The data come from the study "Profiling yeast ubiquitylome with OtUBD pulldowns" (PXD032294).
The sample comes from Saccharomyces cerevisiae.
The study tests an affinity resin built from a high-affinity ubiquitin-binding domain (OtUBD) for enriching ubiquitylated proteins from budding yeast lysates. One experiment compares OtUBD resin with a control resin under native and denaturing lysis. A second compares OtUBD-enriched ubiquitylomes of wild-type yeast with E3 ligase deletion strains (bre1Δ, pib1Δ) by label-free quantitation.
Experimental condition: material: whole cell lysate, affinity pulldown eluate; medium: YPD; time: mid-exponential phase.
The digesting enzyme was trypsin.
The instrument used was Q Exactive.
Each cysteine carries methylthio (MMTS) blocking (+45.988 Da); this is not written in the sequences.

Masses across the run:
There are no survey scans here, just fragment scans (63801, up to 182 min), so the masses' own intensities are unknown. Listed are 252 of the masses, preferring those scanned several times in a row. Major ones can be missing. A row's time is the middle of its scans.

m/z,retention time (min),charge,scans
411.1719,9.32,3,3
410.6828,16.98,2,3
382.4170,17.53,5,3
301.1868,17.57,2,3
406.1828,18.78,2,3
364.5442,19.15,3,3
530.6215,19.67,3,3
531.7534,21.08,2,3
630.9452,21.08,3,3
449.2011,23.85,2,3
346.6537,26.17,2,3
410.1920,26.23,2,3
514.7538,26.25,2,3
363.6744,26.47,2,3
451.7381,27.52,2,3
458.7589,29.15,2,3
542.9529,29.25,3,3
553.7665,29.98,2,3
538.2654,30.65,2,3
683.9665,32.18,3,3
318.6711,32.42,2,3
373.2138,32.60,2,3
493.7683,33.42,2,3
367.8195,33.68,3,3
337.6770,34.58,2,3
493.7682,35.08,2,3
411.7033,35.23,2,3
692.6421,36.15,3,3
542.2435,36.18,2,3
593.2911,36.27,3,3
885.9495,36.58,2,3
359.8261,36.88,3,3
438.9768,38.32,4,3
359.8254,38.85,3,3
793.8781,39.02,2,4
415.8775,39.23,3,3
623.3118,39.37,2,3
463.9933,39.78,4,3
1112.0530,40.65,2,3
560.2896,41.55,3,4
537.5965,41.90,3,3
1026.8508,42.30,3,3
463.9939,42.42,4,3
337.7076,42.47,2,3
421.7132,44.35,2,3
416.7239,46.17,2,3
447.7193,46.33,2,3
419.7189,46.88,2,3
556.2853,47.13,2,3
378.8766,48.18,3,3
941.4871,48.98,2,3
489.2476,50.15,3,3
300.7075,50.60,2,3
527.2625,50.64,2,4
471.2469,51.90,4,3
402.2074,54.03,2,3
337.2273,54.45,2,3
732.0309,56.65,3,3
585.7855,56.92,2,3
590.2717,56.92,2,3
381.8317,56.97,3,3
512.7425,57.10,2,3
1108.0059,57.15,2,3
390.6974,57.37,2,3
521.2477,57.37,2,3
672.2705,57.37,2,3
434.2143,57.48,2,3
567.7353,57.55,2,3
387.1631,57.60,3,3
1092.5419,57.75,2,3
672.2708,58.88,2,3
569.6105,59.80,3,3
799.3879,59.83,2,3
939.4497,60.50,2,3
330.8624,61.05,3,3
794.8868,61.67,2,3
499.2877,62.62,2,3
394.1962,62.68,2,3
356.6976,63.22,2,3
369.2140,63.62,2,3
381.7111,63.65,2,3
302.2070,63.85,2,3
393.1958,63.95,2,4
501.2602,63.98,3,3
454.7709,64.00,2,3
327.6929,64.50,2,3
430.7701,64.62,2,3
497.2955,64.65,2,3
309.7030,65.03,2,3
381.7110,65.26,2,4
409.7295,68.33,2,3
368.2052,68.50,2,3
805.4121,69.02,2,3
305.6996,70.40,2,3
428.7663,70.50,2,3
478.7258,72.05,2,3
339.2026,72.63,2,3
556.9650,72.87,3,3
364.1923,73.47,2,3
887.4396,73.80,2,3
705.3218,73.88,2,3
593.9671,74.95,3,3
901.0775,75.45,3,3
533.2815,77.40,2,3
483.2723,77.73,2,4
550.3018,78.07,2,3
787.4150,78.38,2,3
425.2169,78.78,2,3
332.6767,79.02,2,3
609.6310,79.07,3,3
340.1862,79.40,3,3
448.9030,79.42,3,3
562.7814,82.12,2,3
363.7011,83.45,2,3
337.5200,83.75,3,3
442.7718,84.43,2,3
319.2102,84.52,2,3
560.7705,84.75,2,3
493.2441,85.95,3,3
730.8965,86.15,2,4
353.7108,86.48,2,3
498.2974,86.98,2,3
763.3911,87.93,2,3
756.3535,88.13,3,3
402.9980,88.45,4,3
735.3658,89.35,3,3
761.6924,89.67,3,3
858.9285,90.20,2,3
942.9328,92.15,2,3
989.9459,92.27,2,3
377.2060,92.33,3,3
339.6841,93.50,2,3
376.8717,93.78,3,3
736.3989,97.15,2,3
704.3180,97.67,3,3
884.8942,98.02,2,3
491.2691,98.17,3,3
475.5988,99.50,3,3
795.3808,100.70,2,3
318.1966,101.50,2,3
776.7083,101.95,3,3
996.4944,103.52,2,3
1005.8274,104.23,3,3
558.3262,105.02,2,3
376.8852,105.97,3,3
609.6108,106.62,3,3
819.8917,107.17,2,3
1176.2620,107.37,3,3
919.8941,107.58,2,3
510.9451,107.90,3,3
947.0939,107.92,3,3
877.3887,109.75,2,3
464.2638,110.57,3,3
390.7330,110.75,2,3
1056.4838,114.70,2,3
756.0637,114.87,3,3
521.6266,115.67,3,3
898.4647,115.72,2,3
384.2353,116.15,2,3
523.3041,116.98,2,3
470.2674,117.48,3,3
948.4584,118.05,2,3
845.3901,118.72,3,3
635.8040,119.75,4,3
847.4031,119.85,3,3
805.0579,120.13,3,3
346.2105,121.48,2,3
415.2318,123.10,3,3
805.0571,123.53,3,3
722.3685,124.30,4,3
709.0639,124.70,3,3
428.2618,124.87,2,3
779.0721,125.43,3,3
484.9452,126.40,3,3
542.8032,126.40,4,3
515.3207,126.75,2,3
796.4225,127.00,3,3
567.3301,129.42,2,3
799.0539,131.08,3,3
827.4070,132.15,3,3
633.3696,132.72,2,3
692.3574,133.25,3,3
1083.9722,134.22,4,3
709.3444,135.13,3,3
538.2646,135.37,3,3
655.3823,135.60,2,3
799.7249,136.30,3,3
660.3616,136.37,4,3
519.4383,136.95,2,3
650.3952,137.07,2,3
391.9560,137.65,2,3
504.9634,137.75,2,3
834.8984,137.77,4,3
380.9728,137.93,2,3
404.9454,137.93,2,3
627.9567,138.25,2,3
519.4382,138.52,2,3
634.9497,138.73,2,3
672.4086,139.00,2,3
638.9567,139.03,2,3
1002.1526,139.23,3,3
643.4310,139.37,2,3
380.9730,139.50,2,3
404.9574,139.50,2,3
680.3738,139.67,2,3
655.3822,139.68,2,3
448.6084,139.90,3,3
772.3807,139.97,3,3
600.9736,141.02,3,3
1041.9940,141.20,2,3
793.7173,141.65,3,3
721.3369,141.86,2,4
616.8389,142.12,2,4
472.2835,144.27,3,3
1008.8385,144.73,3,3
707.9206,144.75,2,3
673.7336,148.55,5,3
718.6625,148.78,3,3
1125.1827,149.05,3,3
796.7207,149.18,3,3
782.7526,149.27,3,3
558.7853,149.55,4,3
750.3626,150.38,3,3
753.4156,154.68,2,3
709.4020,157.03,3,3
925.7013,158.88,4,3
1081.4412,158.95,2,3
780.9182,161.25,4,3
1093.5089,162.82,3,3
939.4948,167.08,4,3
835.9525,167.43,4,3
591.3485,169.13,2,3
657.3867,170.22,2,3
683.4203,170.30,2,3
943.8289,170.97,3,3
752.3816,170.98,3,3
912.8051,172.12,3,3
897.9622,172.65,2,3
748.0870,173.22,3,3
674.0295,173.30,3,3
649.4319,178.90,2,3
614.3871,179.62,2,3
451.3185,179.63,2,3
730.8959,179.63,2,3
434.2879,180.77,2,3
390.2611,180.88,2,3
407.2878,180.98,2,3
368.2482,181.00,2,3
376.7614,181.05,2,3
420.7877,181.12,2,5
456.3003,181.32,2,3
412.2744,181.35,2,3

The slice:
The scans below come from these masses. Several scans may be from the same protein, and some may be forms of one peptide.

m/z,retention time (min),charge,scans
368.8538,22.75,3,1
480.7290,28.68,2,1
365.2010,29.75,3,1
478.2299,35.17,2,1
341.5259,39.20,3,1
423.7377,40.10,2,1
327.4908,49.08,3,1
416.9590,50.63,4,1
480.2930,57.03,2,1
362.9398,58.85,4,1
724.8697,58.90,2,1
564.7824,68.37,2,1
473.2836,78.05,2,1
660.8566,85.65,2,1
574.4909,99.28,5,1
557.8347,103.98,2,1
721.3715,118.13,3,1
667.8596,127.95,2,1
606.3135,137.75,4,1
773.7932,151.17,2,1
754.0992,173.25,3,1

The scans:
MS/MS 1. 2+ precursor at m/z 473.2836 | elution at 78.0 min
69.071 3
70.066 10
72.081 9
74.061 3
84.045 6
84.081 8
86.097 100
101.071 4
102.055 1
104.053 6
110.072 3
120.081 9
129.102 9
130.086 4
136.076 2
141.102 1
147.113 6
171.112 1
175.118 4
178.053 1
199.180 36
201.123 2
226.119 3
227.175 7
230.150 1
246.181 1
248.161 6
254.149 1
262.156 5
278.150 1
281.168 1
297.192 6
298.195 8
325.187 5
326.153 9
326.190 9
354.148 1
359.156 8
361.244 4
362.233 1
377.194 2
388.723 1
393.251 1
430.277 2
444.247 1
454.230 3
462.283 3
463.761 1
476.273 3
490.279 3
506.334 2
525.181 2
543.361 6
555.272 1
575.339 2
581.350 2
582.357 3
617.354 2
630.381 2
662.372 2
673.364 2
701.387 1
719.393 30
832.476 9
Leading candidate: ILGSVDITK
Estimated confidence: almost certain, 99%
Competing matches: none close
Protein: Aspartokinase (HOM3, P10869)
Annotation: 147.113 [y1], 248.161 [y2], 361.244 [y3], 476.273 [y4], 575.339 [y5], 662.372 [y6], 719.393 [y7], 832.476 [y8], 227.175 [b2], 129.102 [y1-18], 130.086 [y1-17], 230.150 [y2-18], 701.387 [y7-18], 199.180 [a2], 171.112 [internal-LG], 359.156 [internal-GSVD], 72.081 [Imm-V], 74.061 [Imm-T], 84.081 [Imm-K-17], 86.097 [Imm-L/I]

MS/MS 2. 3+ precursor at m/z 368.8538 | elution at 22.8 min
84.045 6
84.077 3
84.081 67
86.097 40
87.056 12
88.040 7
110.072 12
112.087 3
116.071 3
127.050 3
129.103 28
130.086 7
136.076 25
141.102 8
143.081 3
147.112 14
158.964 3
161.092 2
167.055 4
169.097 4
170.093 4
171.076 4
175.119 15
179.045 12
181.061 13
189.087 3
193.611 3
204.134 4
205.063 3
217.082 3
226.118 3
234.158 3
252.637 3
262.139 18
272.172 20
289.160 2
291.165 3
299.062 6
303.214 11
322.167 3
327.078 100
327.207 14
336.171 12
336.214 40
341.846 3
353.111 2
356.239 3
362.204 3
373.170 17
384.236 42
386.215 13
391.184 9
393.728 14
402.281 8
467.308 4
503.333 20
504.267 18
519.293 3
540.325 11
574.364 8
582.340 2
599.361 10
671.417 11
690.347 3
Leading candidate: NM[Oxidation]GDPATVKR
Estimated confidence: almost certain, 99%
Competing matches: none close
Protein: Nicotinate phosphoribosyltransferase (NPT1, P39683)
Annotation: 175.119 [y1], 303.214 [y2], 402.281 [y3], 503.333 [y4], 574.364 [y5], 671.417 [y6], 336.214 [y6(2+)], 393.728 [y7(2+)], 327.207 [y6-18(2+)], 87.056 [a1], 84.081 [Imm-K-17], 88.040 [Imm-D], 112.087 [Imm-R-17]

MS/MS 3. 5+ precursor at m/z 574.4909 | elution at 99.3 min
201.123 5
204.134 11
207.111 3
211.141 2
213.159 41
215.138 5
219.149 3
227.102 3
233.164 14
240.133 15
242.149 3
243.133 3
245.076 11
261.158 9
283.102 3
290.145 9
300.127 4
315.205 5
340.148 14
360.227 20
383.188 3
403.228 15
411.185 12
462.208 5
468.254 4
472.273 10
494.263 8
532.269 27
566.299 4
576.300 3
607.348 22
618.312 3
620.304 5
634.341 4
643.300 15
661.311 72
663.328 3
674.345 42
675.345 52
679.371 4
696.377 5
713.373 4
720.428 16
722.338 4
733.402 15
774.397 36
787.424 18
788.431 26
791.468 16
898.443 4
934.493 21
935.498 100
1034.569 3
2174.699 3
Leading candidate: EKEIVSSHESKEDIIANNAIEEIDR
Estimated confidence: highly likely, 90%
Competing matches: none close
Protein: Protein ERP4 (ERP4, Q12450)
Annotation: 290.145 [y2], 403.228 [y3], 532.269 [y4], 661.311 [y5], 774.397 [y6], 898.443 [b16(2+)], 675.345 [b18(3+)], 643.300 [y5-18], 240.133 [b2-18], 300.127 [internal-ANN]
Looks chimeric with: IVFLGEQGVGK, 2+, precursor 573.83. Ions: 204.134 [y2], 213.159 [b2], 360.227 [b3], 674.345 [y7], 787.424 [y8], 934.493 [y9]

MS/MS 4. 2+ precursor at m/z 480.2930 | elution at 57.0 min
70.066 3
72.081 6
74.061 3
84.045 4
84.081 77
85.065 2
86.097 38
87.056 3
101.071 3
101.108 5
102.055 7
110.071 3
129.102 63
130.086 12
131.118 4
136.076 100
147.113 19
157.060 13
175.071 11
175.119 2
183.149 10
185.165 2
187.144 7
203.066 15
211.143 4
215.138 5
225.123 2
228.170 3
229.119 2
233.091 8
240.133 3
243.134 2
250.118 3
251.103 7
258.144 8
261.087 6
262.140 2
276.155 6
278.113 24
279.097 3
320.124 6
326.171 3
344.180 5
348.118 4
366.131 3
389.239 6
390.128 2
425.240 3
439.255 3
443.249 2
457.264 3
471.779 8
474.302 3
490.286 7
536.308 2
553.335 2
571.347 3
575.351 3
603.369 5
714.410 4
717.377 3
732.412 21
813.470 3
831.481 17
Leading candidate: KVEITLEK
Estimated confidence: almost certain, 99%
Competing matches: none close
Protein: Protein ERP4 (ERP4, Q12450) (or a close relative)
Annotation: 147.113 [y1], 276.155 [y2], 389.239 [y3], 490.286 [y4], 603.369 [y5], 732.412 [y6], 831.481 [y7], 228.170 [b2], 571.347 [b5], 813.470 [b7], 129.102 [y1-18], 130.086 [y1-17], 258.144 [y2-18], 211.143 [b2-17], 553.335 [b5-18], 101.108 [a1], 471.779 [prec-17(2+)], 326.171 [internal-EIT-18], 344.180 [internal-EIT], 443.249 [internal-VEIT], 457.264 [internal-EITL], 72.081 [Imm-V], 74.061 [Imm-T], 84.045 [Imm-E-18], 84.081 [Imm-K-17], 86.097 [Imm-L/I], 102.055 [Imm-E]

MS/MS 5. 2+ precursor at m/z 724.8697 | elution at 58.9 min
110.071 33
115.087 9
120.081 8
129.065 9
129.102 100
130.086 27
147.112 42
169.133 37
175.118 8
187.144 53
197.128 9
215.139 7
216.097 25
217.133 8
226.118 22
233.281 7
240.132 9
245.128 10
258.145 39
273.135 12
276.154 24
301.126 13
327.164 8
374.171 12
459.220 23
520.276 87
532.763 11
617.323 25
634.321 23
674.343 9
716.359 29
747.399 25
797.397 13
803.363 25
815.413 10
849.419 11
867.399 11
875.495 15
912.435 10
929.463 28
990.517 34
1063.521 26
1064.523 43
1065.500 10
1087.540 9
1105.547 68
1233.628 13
Leading candidate: TNKDDKLNPFEK
Estimated confidence: almost certain, 99%
Competing matches: none close
Protein: Citrate/oxoglutarate carrier protein (YHM2, Q04013)
Annotation: 147.112 [y1], 276.154 [y2], 520.276 [y4], 634.321 [y5], 747.399 [y6], 875.495 [y7], 990.517 [y8], 1105.547 [y9], 1233.628 [y10], 617.323 [y10(2+)], 674.343 [y11(2+)], 216.097 [b2], 459.220 [b4], 815.413 [b7], 929.463 [b8], 129.102 [y1-18], 130.086 [y1-17], 258.145 [y2-18], 1087.540 [y9-18], 327.164 [b3-17], 797.397 [b7-18], 912.435 [b8-17], 716.359 [prec-17(2+)], 217.133 [internal-PF-28], 245.128 [internal-PF], 374.171 [internal-PFE], 120.081 [Imm-F]

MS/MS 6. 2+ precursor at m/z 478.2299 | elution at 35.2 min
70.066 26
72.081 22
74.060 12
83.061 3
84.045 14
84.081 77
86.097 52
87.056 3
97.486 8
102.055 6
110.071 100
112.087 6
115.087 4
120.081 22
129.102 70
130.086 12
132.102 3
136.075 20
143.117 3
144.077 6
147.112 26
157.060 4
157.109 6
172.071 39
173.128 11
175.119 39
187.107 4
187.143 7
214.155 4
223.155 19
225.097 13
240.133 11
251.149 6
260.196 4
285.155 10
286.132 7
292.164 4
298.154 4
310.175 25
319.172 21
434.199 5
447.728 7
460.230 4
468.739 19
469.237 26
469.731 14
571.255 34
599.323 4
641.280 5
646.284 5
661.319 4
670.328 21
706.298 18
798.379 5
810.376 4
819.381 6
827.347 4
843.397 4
Leading candidate: KWESDYK
Estimated confidence: highly likely, 90%
Competing matches: none close
Protein: Transmembrane 9 superfamily member 3 (TMN3, P40071)
Annotation: 147.112 [y1], 310.175 [y2], 641.280 [y5], 827.347 [y6], 646.284 [b5], 129.102 [y1-18], 130.086 [y1-17], 292.164 [y2-18], 298.154 [b2-17], 84.045 [Imm-E-18], 84.081 [Imm-K-17], 102.055 [Imm-E], 136.075 [Imm-Y]

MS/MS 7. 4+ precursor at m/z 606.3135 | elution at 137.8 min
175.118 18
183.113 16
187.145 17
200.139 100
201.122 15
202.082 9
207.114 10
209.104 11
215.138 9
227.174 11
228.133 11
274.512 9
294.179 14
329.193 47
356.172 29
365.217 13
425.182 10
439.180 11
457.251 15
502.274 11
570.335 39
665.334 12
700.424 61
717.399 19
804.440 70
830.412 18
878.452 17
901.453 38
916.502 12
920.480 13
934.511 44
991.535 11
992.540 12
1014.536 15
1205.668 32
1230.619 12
Leading candidate: NIFAHPDGDHITLLNVYHAFK
Estimated confidence: highly likely, 90%
Competing matches: none close
Protein: Pre-mRNA-splicing factor ATP-dependent RNA helicase PRP43 (PRP43, P53131)
Annotation: 294.179 [y2], 365.217 [y3], 183.113 [y3(2+)], 502.274 [y4], 665.334 [y5], 878.452 [y7], 991.535 [y8], 1205.668 [y10], 920.480 [y16(2+)], 228.133 [b2], 200.139 [a2], 356.172 [internal-FAH], 992.540 [y8 13C]

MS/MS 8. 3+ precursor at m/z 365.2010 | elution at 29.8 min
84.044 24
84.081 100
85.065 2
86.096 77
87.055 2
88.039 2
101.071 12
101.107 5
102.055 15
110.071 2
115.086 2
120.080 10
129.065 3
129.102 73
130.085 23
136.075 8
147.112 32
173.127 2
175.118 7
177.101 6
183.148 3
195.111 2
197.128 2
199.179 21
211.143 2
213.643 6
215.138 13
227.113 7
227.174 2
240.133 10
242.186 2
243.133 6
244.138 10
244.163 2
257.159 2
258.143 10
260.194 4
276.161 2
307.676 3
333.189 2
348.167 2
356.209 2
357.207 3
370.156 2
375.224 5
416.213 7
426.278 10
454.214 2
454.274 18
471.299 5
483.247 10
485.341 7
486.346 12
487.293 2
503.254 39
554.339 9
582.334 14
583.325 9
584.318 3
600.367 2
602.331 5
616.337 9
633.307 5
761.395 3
Leading candidate: KGFKEEVEK
Estimated confidence: almost certain, 99%
Competing matches: none close
Protein: Inactive diphosphatase DCS2 (DCS2, Q12123)
Annotation: 147.112 [y1], 375.224 [y3], 633.307 [y5], 761.395 [y6], 483.247 [y8(2+)], 333.189 [b3], 129.102 [y1-18], 130.085 [y1-17], 258.143 [y2-18], 357.207 [y3-18], 101.107 [a1], 84.044 [Imm-E-18], 84.081 [Imm-K-17], 102.055 [Imm-E], 120.080 [Imm-F]

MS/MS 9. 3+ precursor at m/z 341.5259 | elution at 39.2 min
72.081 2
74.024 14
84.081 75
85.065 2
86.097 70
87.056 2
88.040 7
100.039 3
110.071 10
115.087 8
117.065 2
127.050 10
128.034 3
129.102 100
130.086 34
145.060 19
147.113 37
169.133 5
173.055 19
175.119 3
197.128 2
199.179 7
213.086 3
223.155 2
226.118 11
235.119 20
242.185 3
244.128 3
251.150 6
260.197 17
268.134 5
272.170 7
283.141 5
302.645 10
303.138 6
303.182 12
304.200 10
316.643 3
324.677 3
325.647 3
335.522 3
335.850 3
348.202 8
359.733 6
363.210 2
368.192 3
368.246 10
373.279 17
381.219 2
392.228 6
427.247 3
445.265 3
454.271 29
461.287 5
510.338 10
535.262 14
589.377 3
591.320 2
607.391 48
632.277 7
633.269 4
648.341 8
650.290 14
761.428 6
Leading candidate: RTW[Trp->Kynurenin]SILDK
Estimated confidence: highly likely, 85%
Competing matches: something else (less likely, 15%)
Protein: Protein N-terminal amidase (NTA1, P40354)
Annotation: 147.113 [y1], 535.262 [b4], 268.134 [b4(2+)], 648.341 [b5], 324.677 [b5(2+)], 761.428 [b6], 381.219 [b6(2+)], 129.102 [y1-18], 130.086 [y1-17], 244.128 [y2-18], 335.522 [prec-18(3+)], 335.850 [prec-17(3+)], 84.081 [Imm-K-17], 86.097 [Imm-L/I], 88.040 [Imm-D]

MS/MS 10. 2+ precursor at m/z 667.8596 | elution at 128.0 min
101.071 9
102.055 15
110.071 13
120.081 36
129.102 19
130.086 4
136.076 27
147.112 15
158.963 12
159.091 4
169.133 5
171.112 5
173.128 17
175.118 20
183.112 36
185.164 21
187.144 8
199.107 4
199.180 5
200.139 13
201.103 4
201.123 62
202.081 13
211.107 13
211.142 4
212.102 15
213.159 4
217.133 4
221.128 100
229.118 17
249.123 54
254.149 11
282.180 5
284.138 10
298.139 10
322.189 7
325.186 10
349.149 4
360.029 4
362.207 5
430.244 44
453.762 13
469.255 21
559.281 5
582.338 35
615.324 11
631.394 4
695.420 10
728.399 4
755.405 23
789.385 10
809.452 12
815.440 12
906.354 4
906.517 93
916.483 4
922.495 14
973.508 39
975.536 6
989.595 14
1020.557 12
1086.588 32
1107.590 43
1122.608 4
Leading candidate: TFLGTSLGQPWK
Estimated confidence: almost certain, 99%
Competing matches: none close
Protein: Protein N-terminal amidase (NTA1, P40354)
Annotation: 147.112 [y1], 430.244 [y3], 615.324 [y5], 815.440 [y7], 916.483 [y8], 973.508 [y9], 1086.588 [y10], 249.123 [b2], 362.207 [b3], 129.102 [y1-18], 130.086 [y1-17], 221.128 [a2], 101.071 [Imm-Q], 120.081 [Imm-F], 159.091 [Imm-W]

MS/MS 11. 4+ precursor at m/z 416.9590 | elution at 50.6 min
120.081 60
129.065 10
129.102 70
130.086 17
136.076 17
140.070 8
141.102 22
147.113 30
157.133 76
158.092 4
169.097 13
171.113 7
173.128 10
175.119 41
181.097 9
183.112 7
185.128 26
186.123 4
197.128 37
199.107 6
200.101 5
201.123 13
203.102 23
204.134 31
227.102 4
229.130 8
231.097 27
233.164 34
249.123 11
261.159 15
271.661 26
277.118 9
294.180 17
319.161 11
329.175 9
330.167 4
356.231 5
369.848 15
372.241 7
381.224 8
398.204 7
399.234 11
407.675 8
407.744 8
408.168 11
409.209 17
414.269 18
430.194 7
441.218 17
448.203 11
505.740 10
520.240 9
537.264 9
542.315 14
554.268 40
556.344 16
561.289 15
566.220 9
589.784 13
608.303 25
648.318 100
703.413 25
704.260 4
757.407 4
Leading candidate: IFEPAPESHN[Deamidated]GRPGR
Estimated confidence: almost certain, 99%
Competing matches: none close
Protein: Pre-mRNA-splicing factor ATP-dependent RNA helicase PRP43 (PRP43, P53131)
Annotation: 175.119 [y1], 542.315 [y5], 271.661 [y5(2+)], 329.175 [y6(2+)], 441.218 [y8(2+)], 505.740 [y9(2+)], 554.268 [y10(2+)], 369.848 [y10(3+)], 589.784 [y11(2+)], 261.159 [b2], 158.092 [y1-17], 233.164 [a2], 566.220 [internal-PESHN[Deamidated]], 120.081 [Imm-F]

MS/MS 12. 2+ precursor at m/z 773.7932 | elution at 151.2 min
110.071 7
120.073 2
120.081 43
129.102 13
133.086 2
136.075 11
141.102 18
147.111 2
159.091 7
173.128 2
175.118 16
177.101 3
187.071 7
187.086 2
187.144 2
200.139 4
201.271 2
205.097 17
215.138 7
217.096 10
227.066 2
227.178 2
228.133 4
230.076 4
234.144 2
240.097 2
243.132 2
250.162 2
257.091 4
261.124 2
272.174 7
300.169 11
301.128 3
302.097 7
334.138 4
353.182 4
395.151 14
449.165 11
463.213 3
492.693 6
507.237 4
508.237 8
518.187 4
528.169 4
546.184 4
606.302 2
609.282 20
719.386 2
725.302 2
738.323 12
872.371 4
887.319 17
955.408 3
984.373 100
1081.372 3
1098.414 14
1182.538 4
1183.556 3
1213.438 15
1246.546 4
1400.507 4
Leading candidate: FGEDNPCETLCAR
Estimated confidence: almost certain, 99%
Competing matches: none close
Protein: Transmembrane 9 superfamily member 3 (TMN3, P40071)
Annotation: 175.118 [y1], 395.151 [y3], 508.237 [y4], 609.282 [y5], 738.323 [y6], 887.319 [y7], 984.373 [y8], 492.693 [y8(2+)], 1098.414 [y9], 1213.438 [y10], 205.097 [b2], 334.138 [b3], 449.165 [b4], 187.086 [b2-18], 546.184 [b5-17], 177.101 [a2], 187.071 [internal-GE], 187.144 [internal-TL-28], 215.138 [internal-TL], 230.076 [internal-DN], 302.097 [internal-GED], 120.081 [Imm-F]

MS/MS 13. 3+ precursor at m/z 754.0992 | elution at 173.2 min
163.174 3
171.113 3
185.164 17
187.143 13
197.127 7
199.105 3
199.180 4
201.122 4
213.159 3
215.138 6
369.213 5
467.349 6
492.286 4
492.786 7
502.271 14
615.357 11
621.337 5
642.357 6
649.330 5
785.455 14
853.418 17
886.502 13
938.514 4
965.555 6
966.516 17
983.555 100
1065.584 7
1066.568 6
Leading candidate: IVPVFTGFFGLVPTGLLNGVGR
Estimated confidence: highly likely, 90%
Competing matches: none close
Protein: Aspartokinase (HOM3, P10869)
Annotation: 502.271 [y5], 615.357 [y6], 785.455 [y8], 886.502 [y9], 983.555 [y10], 492.286 [y10(2+)], 213.159 [b2], 1065.584 [b10], 965.555 [y10-18], 185.164 [a2], 171.113 [internal-GL], 197.127 [internal-VP], 199.105 [internal-PT], 369.213 [internal-PTGL], 649.330 [internal-PVFTGF]

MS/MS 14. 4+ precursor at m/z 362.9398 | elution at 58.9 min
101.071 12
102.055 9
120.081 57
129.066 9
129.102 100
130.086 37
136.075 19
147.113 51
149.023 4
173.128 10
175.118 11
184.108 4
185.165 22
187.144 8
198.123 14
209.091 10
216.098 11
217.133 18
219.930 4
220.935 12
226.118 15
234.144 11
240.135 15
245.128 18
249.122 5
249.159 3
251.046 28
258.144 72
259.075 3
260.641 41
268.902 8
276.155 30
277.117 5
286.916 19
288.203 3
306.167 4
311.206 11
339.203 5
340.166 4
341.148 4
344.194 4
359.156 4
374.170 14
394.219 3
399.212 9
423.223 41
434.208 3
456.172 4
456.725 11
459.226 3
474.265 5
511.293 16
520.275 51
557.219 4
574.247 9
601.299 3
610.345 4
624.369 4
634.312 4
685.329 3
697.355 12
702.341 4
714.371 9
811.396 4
The same neutral mass as scan 5, in a different charge state and at about the same time. Shared peaks include scan 5's b2, y1, y2, y4 and y5.
Leading candidate: TNKDDKLNPFEK
Estimated confidence: almost certain, 99%
Competing matches: none close
Protein: Citrate/oxoglutarate carrier protein (YHM2, Q04013)
Annotation: 147.113 [y1], 276.155 [y2], 423.223 [y3], 520.275 [y4], 260.641 [y4(2+)], 634.312 [y5], 216.098 [b2], 344.194 [b3], 574.247 [b5], 702.341 [b6], 129.102 [y1-18], 130.086 [y1-17], 258.144 [y2-18], 557.219 [b5-17], 399.212 [b7-18(2+)], 456.725 [b8-17(2+)], 217.133 [internal-PF-28], 245.128 [internal-PF], 249.122 [internal-FE-28], 277.117 [internal-FE], 359.156 [internal-KDD], 374.170 [internal-PFE], 102.055 [Imm-E], 120.081 [Imm-F]

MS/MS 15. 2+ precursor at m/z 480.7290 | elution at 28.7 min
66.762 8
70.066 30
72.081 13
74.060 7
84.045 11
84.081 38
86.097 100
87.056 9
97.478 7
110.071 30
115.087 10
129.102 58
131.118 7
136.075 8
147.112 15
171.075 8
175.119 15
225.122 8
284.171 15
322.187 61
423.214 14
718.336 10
Leading candidate: KQRCDHK
Estimated confidence: about even, 50%
Competing matches: something else (about even, 50%)
Protein: Uncharacterized transcriptional regulatory protein YLR278C (YLR278C, Q05854), if the peptide is right
Annotation: 147.112 [y1], 284.171 [y2], 129.102 [y1-18], 84.045 [Imm-Q-17], 84.081 [Imm-K-17], 110.071 [Imm-H]

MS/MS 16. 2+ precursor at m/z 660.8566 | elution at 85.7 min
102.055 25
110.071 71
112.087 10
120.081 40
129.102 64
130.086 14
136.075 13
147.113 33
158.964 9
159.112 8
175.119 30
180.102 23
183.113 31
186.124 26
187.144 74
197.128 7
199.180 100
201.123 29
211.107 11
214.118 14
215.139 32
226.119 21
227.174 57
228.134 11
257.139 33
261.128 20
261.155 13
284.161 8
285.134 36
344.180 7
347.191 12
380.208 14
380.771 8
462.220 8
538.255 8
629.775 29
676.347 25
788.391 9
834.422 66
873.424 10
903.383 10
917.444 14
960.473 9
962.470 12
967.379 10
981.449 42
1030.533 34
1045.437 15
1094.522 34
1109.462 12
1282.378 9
Leading candidate: IIIM[Oxidation]SATLDAEK
Estimated confidence: almost certain, 99%
Competing matches: none close
Protein: Pre-mRNA-splicing factor ATP-dependent RNA helicase PRP43 (PRP43, P53131)
Annotation: 147.113 [y1], 347.191 [y3], 462.220 [y4], 676.347 [y6], 834.422 [y8], 981.449 [y9], 1094.522 [y10], 227.174 [b2], 129.102 [y1-18], 130.086 [y1-17], 1030.533 [y10-64], 199.180 [a2], 102.055 [Imm-E]

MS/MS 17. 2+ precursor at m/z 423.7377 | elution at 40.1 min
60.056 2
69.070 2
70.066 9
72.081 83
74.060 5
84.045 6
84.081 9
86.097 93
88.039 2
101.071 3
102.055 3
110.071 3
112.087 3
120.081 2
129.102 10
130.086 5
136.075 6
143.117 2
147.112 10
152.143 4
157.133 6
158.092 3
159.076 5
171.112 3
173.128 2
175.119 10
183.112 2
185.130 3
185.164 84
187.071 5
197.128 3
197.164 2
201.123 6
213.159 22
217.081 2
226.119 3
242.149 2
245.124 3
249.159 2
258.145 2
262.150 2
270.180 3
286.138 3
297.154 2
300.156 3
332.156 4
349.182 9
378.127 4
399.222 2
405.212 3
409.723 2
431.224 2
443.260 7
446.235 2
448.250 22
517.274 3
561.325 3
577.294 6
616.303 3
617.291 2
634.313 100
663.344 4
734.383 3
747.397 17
Leading candidate: VLGEVSSR
Estimated confidence: almost certain, 99%
Competing matches: none close
Protein: Aspartokinase (HOM3, P10869)
Annotation: 175.119 [y1], 262.150 [y2], 349.182 [y3], 448.250 [y4], 577.294 [y5], 634.313 [y6], 747.397 [y7], 213.159 [b2], 270.180 [b3], 399.222 [b4], 158.092 [y1-17], 245.124 [y2-17], 332.156 [y3-17], 431.224 [y4-17], 616.303 [y6-18], 617.291 [y6-17], 185.164 [a2], 143.117 [internal-LG-28], 159.076 [internal-GE-28], 171.112 [internal-LG], 187.071 [internal-GE], 286.138 [internal-GEV], 300.156 [internal-LGE], 72.081 [Imm-V], 84.045 [Imm-E-18], 86.097 [Imm-L/I], 102.055 [Imm-E], 112.087 [Imm-R-17]
Looks chimeric with: IAGYPQAK, 2+, precursor 424.24. Ions: 147.112 [y1], 185.130 [b2], 242.149 [b3], 405.212 [b4], 443.260 [y4], 663.344 [y6], 734.383 [y7]

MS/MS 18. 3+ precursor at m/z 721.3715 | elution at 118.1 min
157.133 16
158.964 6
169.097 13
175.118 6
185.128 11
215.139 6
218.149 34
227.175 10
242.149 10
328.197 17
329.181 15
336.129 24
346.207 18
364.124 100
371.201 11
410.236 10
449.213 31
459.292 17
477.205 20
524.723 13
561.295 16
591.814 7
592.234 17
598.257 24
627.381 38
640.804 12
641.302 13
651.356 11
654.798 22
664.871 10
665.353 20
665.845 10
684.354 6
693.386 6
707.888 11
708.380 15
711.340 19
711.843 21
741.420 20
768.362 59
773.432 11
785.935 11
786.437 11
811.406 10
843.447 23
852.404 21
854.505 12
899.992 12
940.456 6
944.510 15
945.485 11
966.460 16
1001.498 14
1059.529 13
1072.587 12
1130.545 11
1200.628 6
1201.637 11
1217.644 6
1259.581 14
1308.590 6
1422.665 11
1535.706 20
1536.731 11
Leading candidate: [Gln->pyro-Glu]-QDHIDNADRFILNPALQAK
Estimated confidence: almost certain, 99%
Competing matches: none close
Protein: Aspartokinase (HOM3, P10869)
Annotation: 218.149 [y2], 346.207 [y3], 459.292 [y4], 627.381 [y6], 741.420 [y7], 854.505 [y8], 785.935 [y14(2+)], 843.447 [y15(2+)], 899.992 [y16(2+)], 684.354 [y18(3+)], 364.124 [b3], 477.205 [b4], 592.234 [b5], 524.723 [b9(2+)], 598.257 [b10(2+)], 1308.590 [b11], 654.798 [b11(2+)], 711.340 [b12(2+)], 1535.706 [b13], 768.362 [b13(2+)], 852.404 [b15(2+)], 328.197 [y3-18], 329.181 [y3-17], 336.129 [a3], 449.213 [a4], 157.133 [internal-AL-28], 169.097 [internal-PA], 185.128 [internal-AL], 227.175 [internal-IL], 242.149 [internal-LQ], 410.236 [internal-PALQ], 711.843 [b12(2+) 13C], 786.437 [y14(2+) 13C]
Looks chimeric with: FHLDQAVEEEGSNFSLGER, 3+, precursor 722.00. Ions: 175.118 [y1], 561.295 [y5], 641.302 [b5], 811.406 [b7], 966.460 [y9]

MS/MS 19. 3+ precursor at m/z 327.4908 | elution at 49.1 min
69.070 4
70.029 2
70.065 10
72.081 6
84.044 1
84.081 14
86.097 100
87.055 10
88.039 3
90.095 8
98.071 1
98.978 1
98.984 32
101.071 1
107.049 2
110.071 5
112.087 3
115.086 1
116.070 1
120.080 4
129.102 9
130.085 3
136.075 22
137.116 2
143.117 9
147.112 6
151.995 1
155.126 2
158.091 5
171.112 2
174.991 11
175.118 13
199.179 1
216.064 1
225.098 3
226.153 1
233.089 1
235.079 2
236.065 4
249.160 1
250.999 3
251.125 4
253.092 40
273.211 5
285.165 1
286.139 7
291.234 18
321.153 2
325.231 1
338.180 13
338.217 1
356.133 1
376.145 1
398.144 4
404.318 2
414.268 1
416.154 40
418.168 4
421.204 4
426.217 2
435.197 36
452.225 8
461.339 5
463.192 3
Leading candidate: DHYLNYR
Estimated confidence: highly likely, 95%
Competing matches: none close
Protein: Pre-mRNA-splicing factor ATP-dependent RNA helicase PRP43 (PRP43, P53131)
Annotation: 175.118 [y1], 338.180 [y2], 452.225 [y3], 253.092 [b2], 416.154 [b3], 158.091 [y1-17], 321.153 [y2-17], 435.197 [y3-17], 235.079 [b2-18], 398.144 [b3-18], 88.039 [a1], 225.098 [a2], 86.097 [Imm-L/I], 87.055 [Imm-N], 110.071 [Imm-H], 112.087 [Imm-R-17], 136.075 [Imm-Y]

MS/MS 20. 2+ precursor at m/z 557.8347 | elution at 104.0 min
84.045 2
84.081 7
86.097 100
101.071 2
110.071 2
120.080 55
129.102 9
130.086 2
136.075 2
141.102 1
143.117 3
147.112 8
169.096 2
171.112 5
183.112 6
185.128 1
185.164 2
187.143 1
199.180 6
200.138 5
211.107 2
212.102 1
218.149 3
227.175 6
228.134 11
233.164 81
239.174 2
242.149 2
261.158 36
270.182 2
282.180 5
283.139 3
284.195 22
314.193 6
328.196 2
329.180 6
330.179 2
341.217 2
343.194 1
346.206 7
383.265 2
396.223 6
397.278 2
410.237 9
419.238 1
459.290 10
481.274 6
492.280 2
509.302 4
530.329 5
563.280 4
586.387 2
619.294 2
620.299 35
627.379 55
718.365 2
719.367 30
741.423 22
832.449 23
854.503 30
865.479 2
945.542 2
Against scan 18, this peptide measures about 1047.44 Da lighter. Recurring here: scan 18's y2, y3, y4, y6, y7 and y8. Moved by the same mass: scan 18's b11 to 261.158 (b2 here).
Leading candidate: FILNPALQAK
Estimated confidence: almost certain, 99%
Competing matches: none close
Protein: Aspartokinase (HOM3, P10869)
Annotation: 147.112 [y1], 218.149 [y2], 346.206 [y3], 459.290 [y4], 530.329 [y5], 627.379 [y6], 314.193 [y6(2+)], 741.423 [y7], 854.503 [y8], 261.158 [b2], 129.102 [y1-18], 130.086 [y1-17], 200.138 [y2-18], 328.196 [y3-18], 329.180 [y3-17], 419.238 [y8-17(2+)], 233.164 [a2], 141.102 [internal-PA-28], 169.096 [internal-PA], 185.128 [internal-AL], 199.180 [internal-IL-28], 212.102 [internal-NP], 227.175 [internal-IL], 228.134 [internal-LN], 242.149 [internal-LQ], 282.180 [internal-PAL], 283.139 [internal-NPA], 341.217 [internal-ILN], 396.223 [internal-LNPA], 410.237 [internal-PALQ], 481.274 [internal-PALQA], 84.045 [Imm-Q-17], 84.081 [Imm-K-17], 86.097 [Imm-L/I], 101.071 [Imm-Q], 120.080 [Imm-F]

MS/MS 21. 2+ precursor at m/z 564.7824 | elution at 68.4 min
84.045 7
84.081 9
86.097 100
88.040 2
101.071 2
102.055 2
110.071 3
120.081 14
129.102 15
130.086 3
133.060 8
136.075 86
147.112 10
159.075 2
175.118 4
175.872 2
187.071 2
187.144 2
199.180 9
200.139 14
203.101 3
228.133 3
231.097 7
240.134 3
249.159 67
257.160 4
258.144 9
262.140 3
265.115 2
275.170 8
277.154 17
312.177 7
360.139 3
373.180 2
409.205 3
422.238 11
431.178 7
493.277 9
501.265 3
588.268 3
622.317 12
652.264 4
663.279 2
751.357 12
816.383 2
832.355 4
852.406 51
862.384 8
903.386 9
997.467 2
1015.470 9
Leading candidate: LYTEEAFQK
Estimated confidence: almost certain, 99%
Competing matches: none close
Protein: Pre-mRNA-splicing factor ATP-dependent RNA helicase PRP43 (PRP43, P53131)
Annotation: 147.112 [y1], 275.170 [y2], 422.238 [y3], 493.277 [y4], 622.317 [y5], 751.357 [y6], 852.406 [y7], 1015.470 [y8], 277.154 [b2], 129.102 [y1-18], 130.086 [y1-17], 257.160 [y2-18], 258.144 [y2-17], 997.467 [y8-18], 249.159 [a2], 203.101 [internal-TE-28], 231.097 [internal-TE], 265.115 [internal-YT], 360.139 [internal-TEE], 431.178 [internal-TEEA], 84.045 [Imm-E-18], 84.081 [Imm-K-17], 86.097 [Imm-L/I], 101.071 [Imm-Q], 102.055 [Imm-E], 120.081 [Imm-F], 136.075 [Imm-Y]

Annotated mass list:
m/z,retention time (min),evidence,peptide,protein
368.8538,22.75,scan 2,NM[Oxidation]GDPATVKR,NPT1
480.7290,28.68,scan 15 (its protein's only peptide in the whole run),KQRCDHK (only a guess),"YLR278C, if the peptide is right (rests on one peptide)"
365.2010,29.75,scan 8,KGFKEEVEK,DCS2
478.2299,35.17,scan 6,KWESDYK,TMN3
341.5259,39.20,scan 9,RTW[Trp->Kynurenin]SILDK,NTA1
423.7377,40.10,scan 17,VLGEVSSR,HOM3
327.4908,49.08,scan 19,DHYLNYR,PRP43
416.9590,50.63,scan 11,IFEPAPESHN[Deamidated]GRPGR,PRP43
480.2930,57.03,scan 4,KVEITLEK,ERP4 (or a close relative)
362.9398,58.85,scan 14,TNKDDKLNPFEK,YHM2
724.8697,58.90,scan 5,TNKDDKLNPFEK,YHM2
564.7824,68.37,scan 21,LYTEEAFQK,PRP43
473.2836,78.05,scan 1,ILGSVDITK,HOM3
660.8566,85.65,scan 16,IIIM[Oxidation]SATLDAEK,PRP43
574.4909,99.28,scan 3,EKEIVSSHESKEDIIANNAIEEIDR,ERP4
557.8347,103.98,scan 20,FILNPALQAK,HOM3
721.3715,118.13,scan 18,[Gln->pyro-Glu]-QDHIDNADRFILNPALQAK,HOM3
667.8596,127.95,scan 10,TFLGTSLGQPWK,NTA1
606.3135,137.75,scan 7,NIFAHPDGDHITLLNVYHAFK,PRP43
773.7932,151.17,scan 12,FGEDNPCETLCAR,TMN3
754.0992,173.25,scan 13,IVPVFTGFFGLVPTGLLNGVGR,HOM3

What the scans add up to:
- Scans 1, 13, 17, 18 and 20: 5 peptides of Aspartokinase (HOM3, P10869). These scans cover residues 91-109, 130-137, 209-230 and 427-435 of its 527 residues.
- Scans 3 and 4: 2 peptides of Protein ERP4 (ERP4, Q12450). These scans cover residues 111-143 of its 207 residues. 1 of the peptides could also come from a close relative.
- Scans 6 and 12: 2 peptides of Transmembrane 9 superfamily member 3 (TMN3, P40071). These scans cover residues 110-116 and 119-131 of its 706 residues.
- Scans 7, 11, 16, 19 and 21: 5 peptides of Pre-mRNA-splicing factor ATP-dependent RNA helicase PRP43 (PRP43, P53131). These scans cover residues 243-254, 356-370, 439-447, 570-590 and 605-611 of its 767 residues.
- Scans 9 and 10: 2 peptides of Protein N-terminal amidase (NTA1, P40354). These scans cover residues 39-46 and 367-378 of its 457 residues.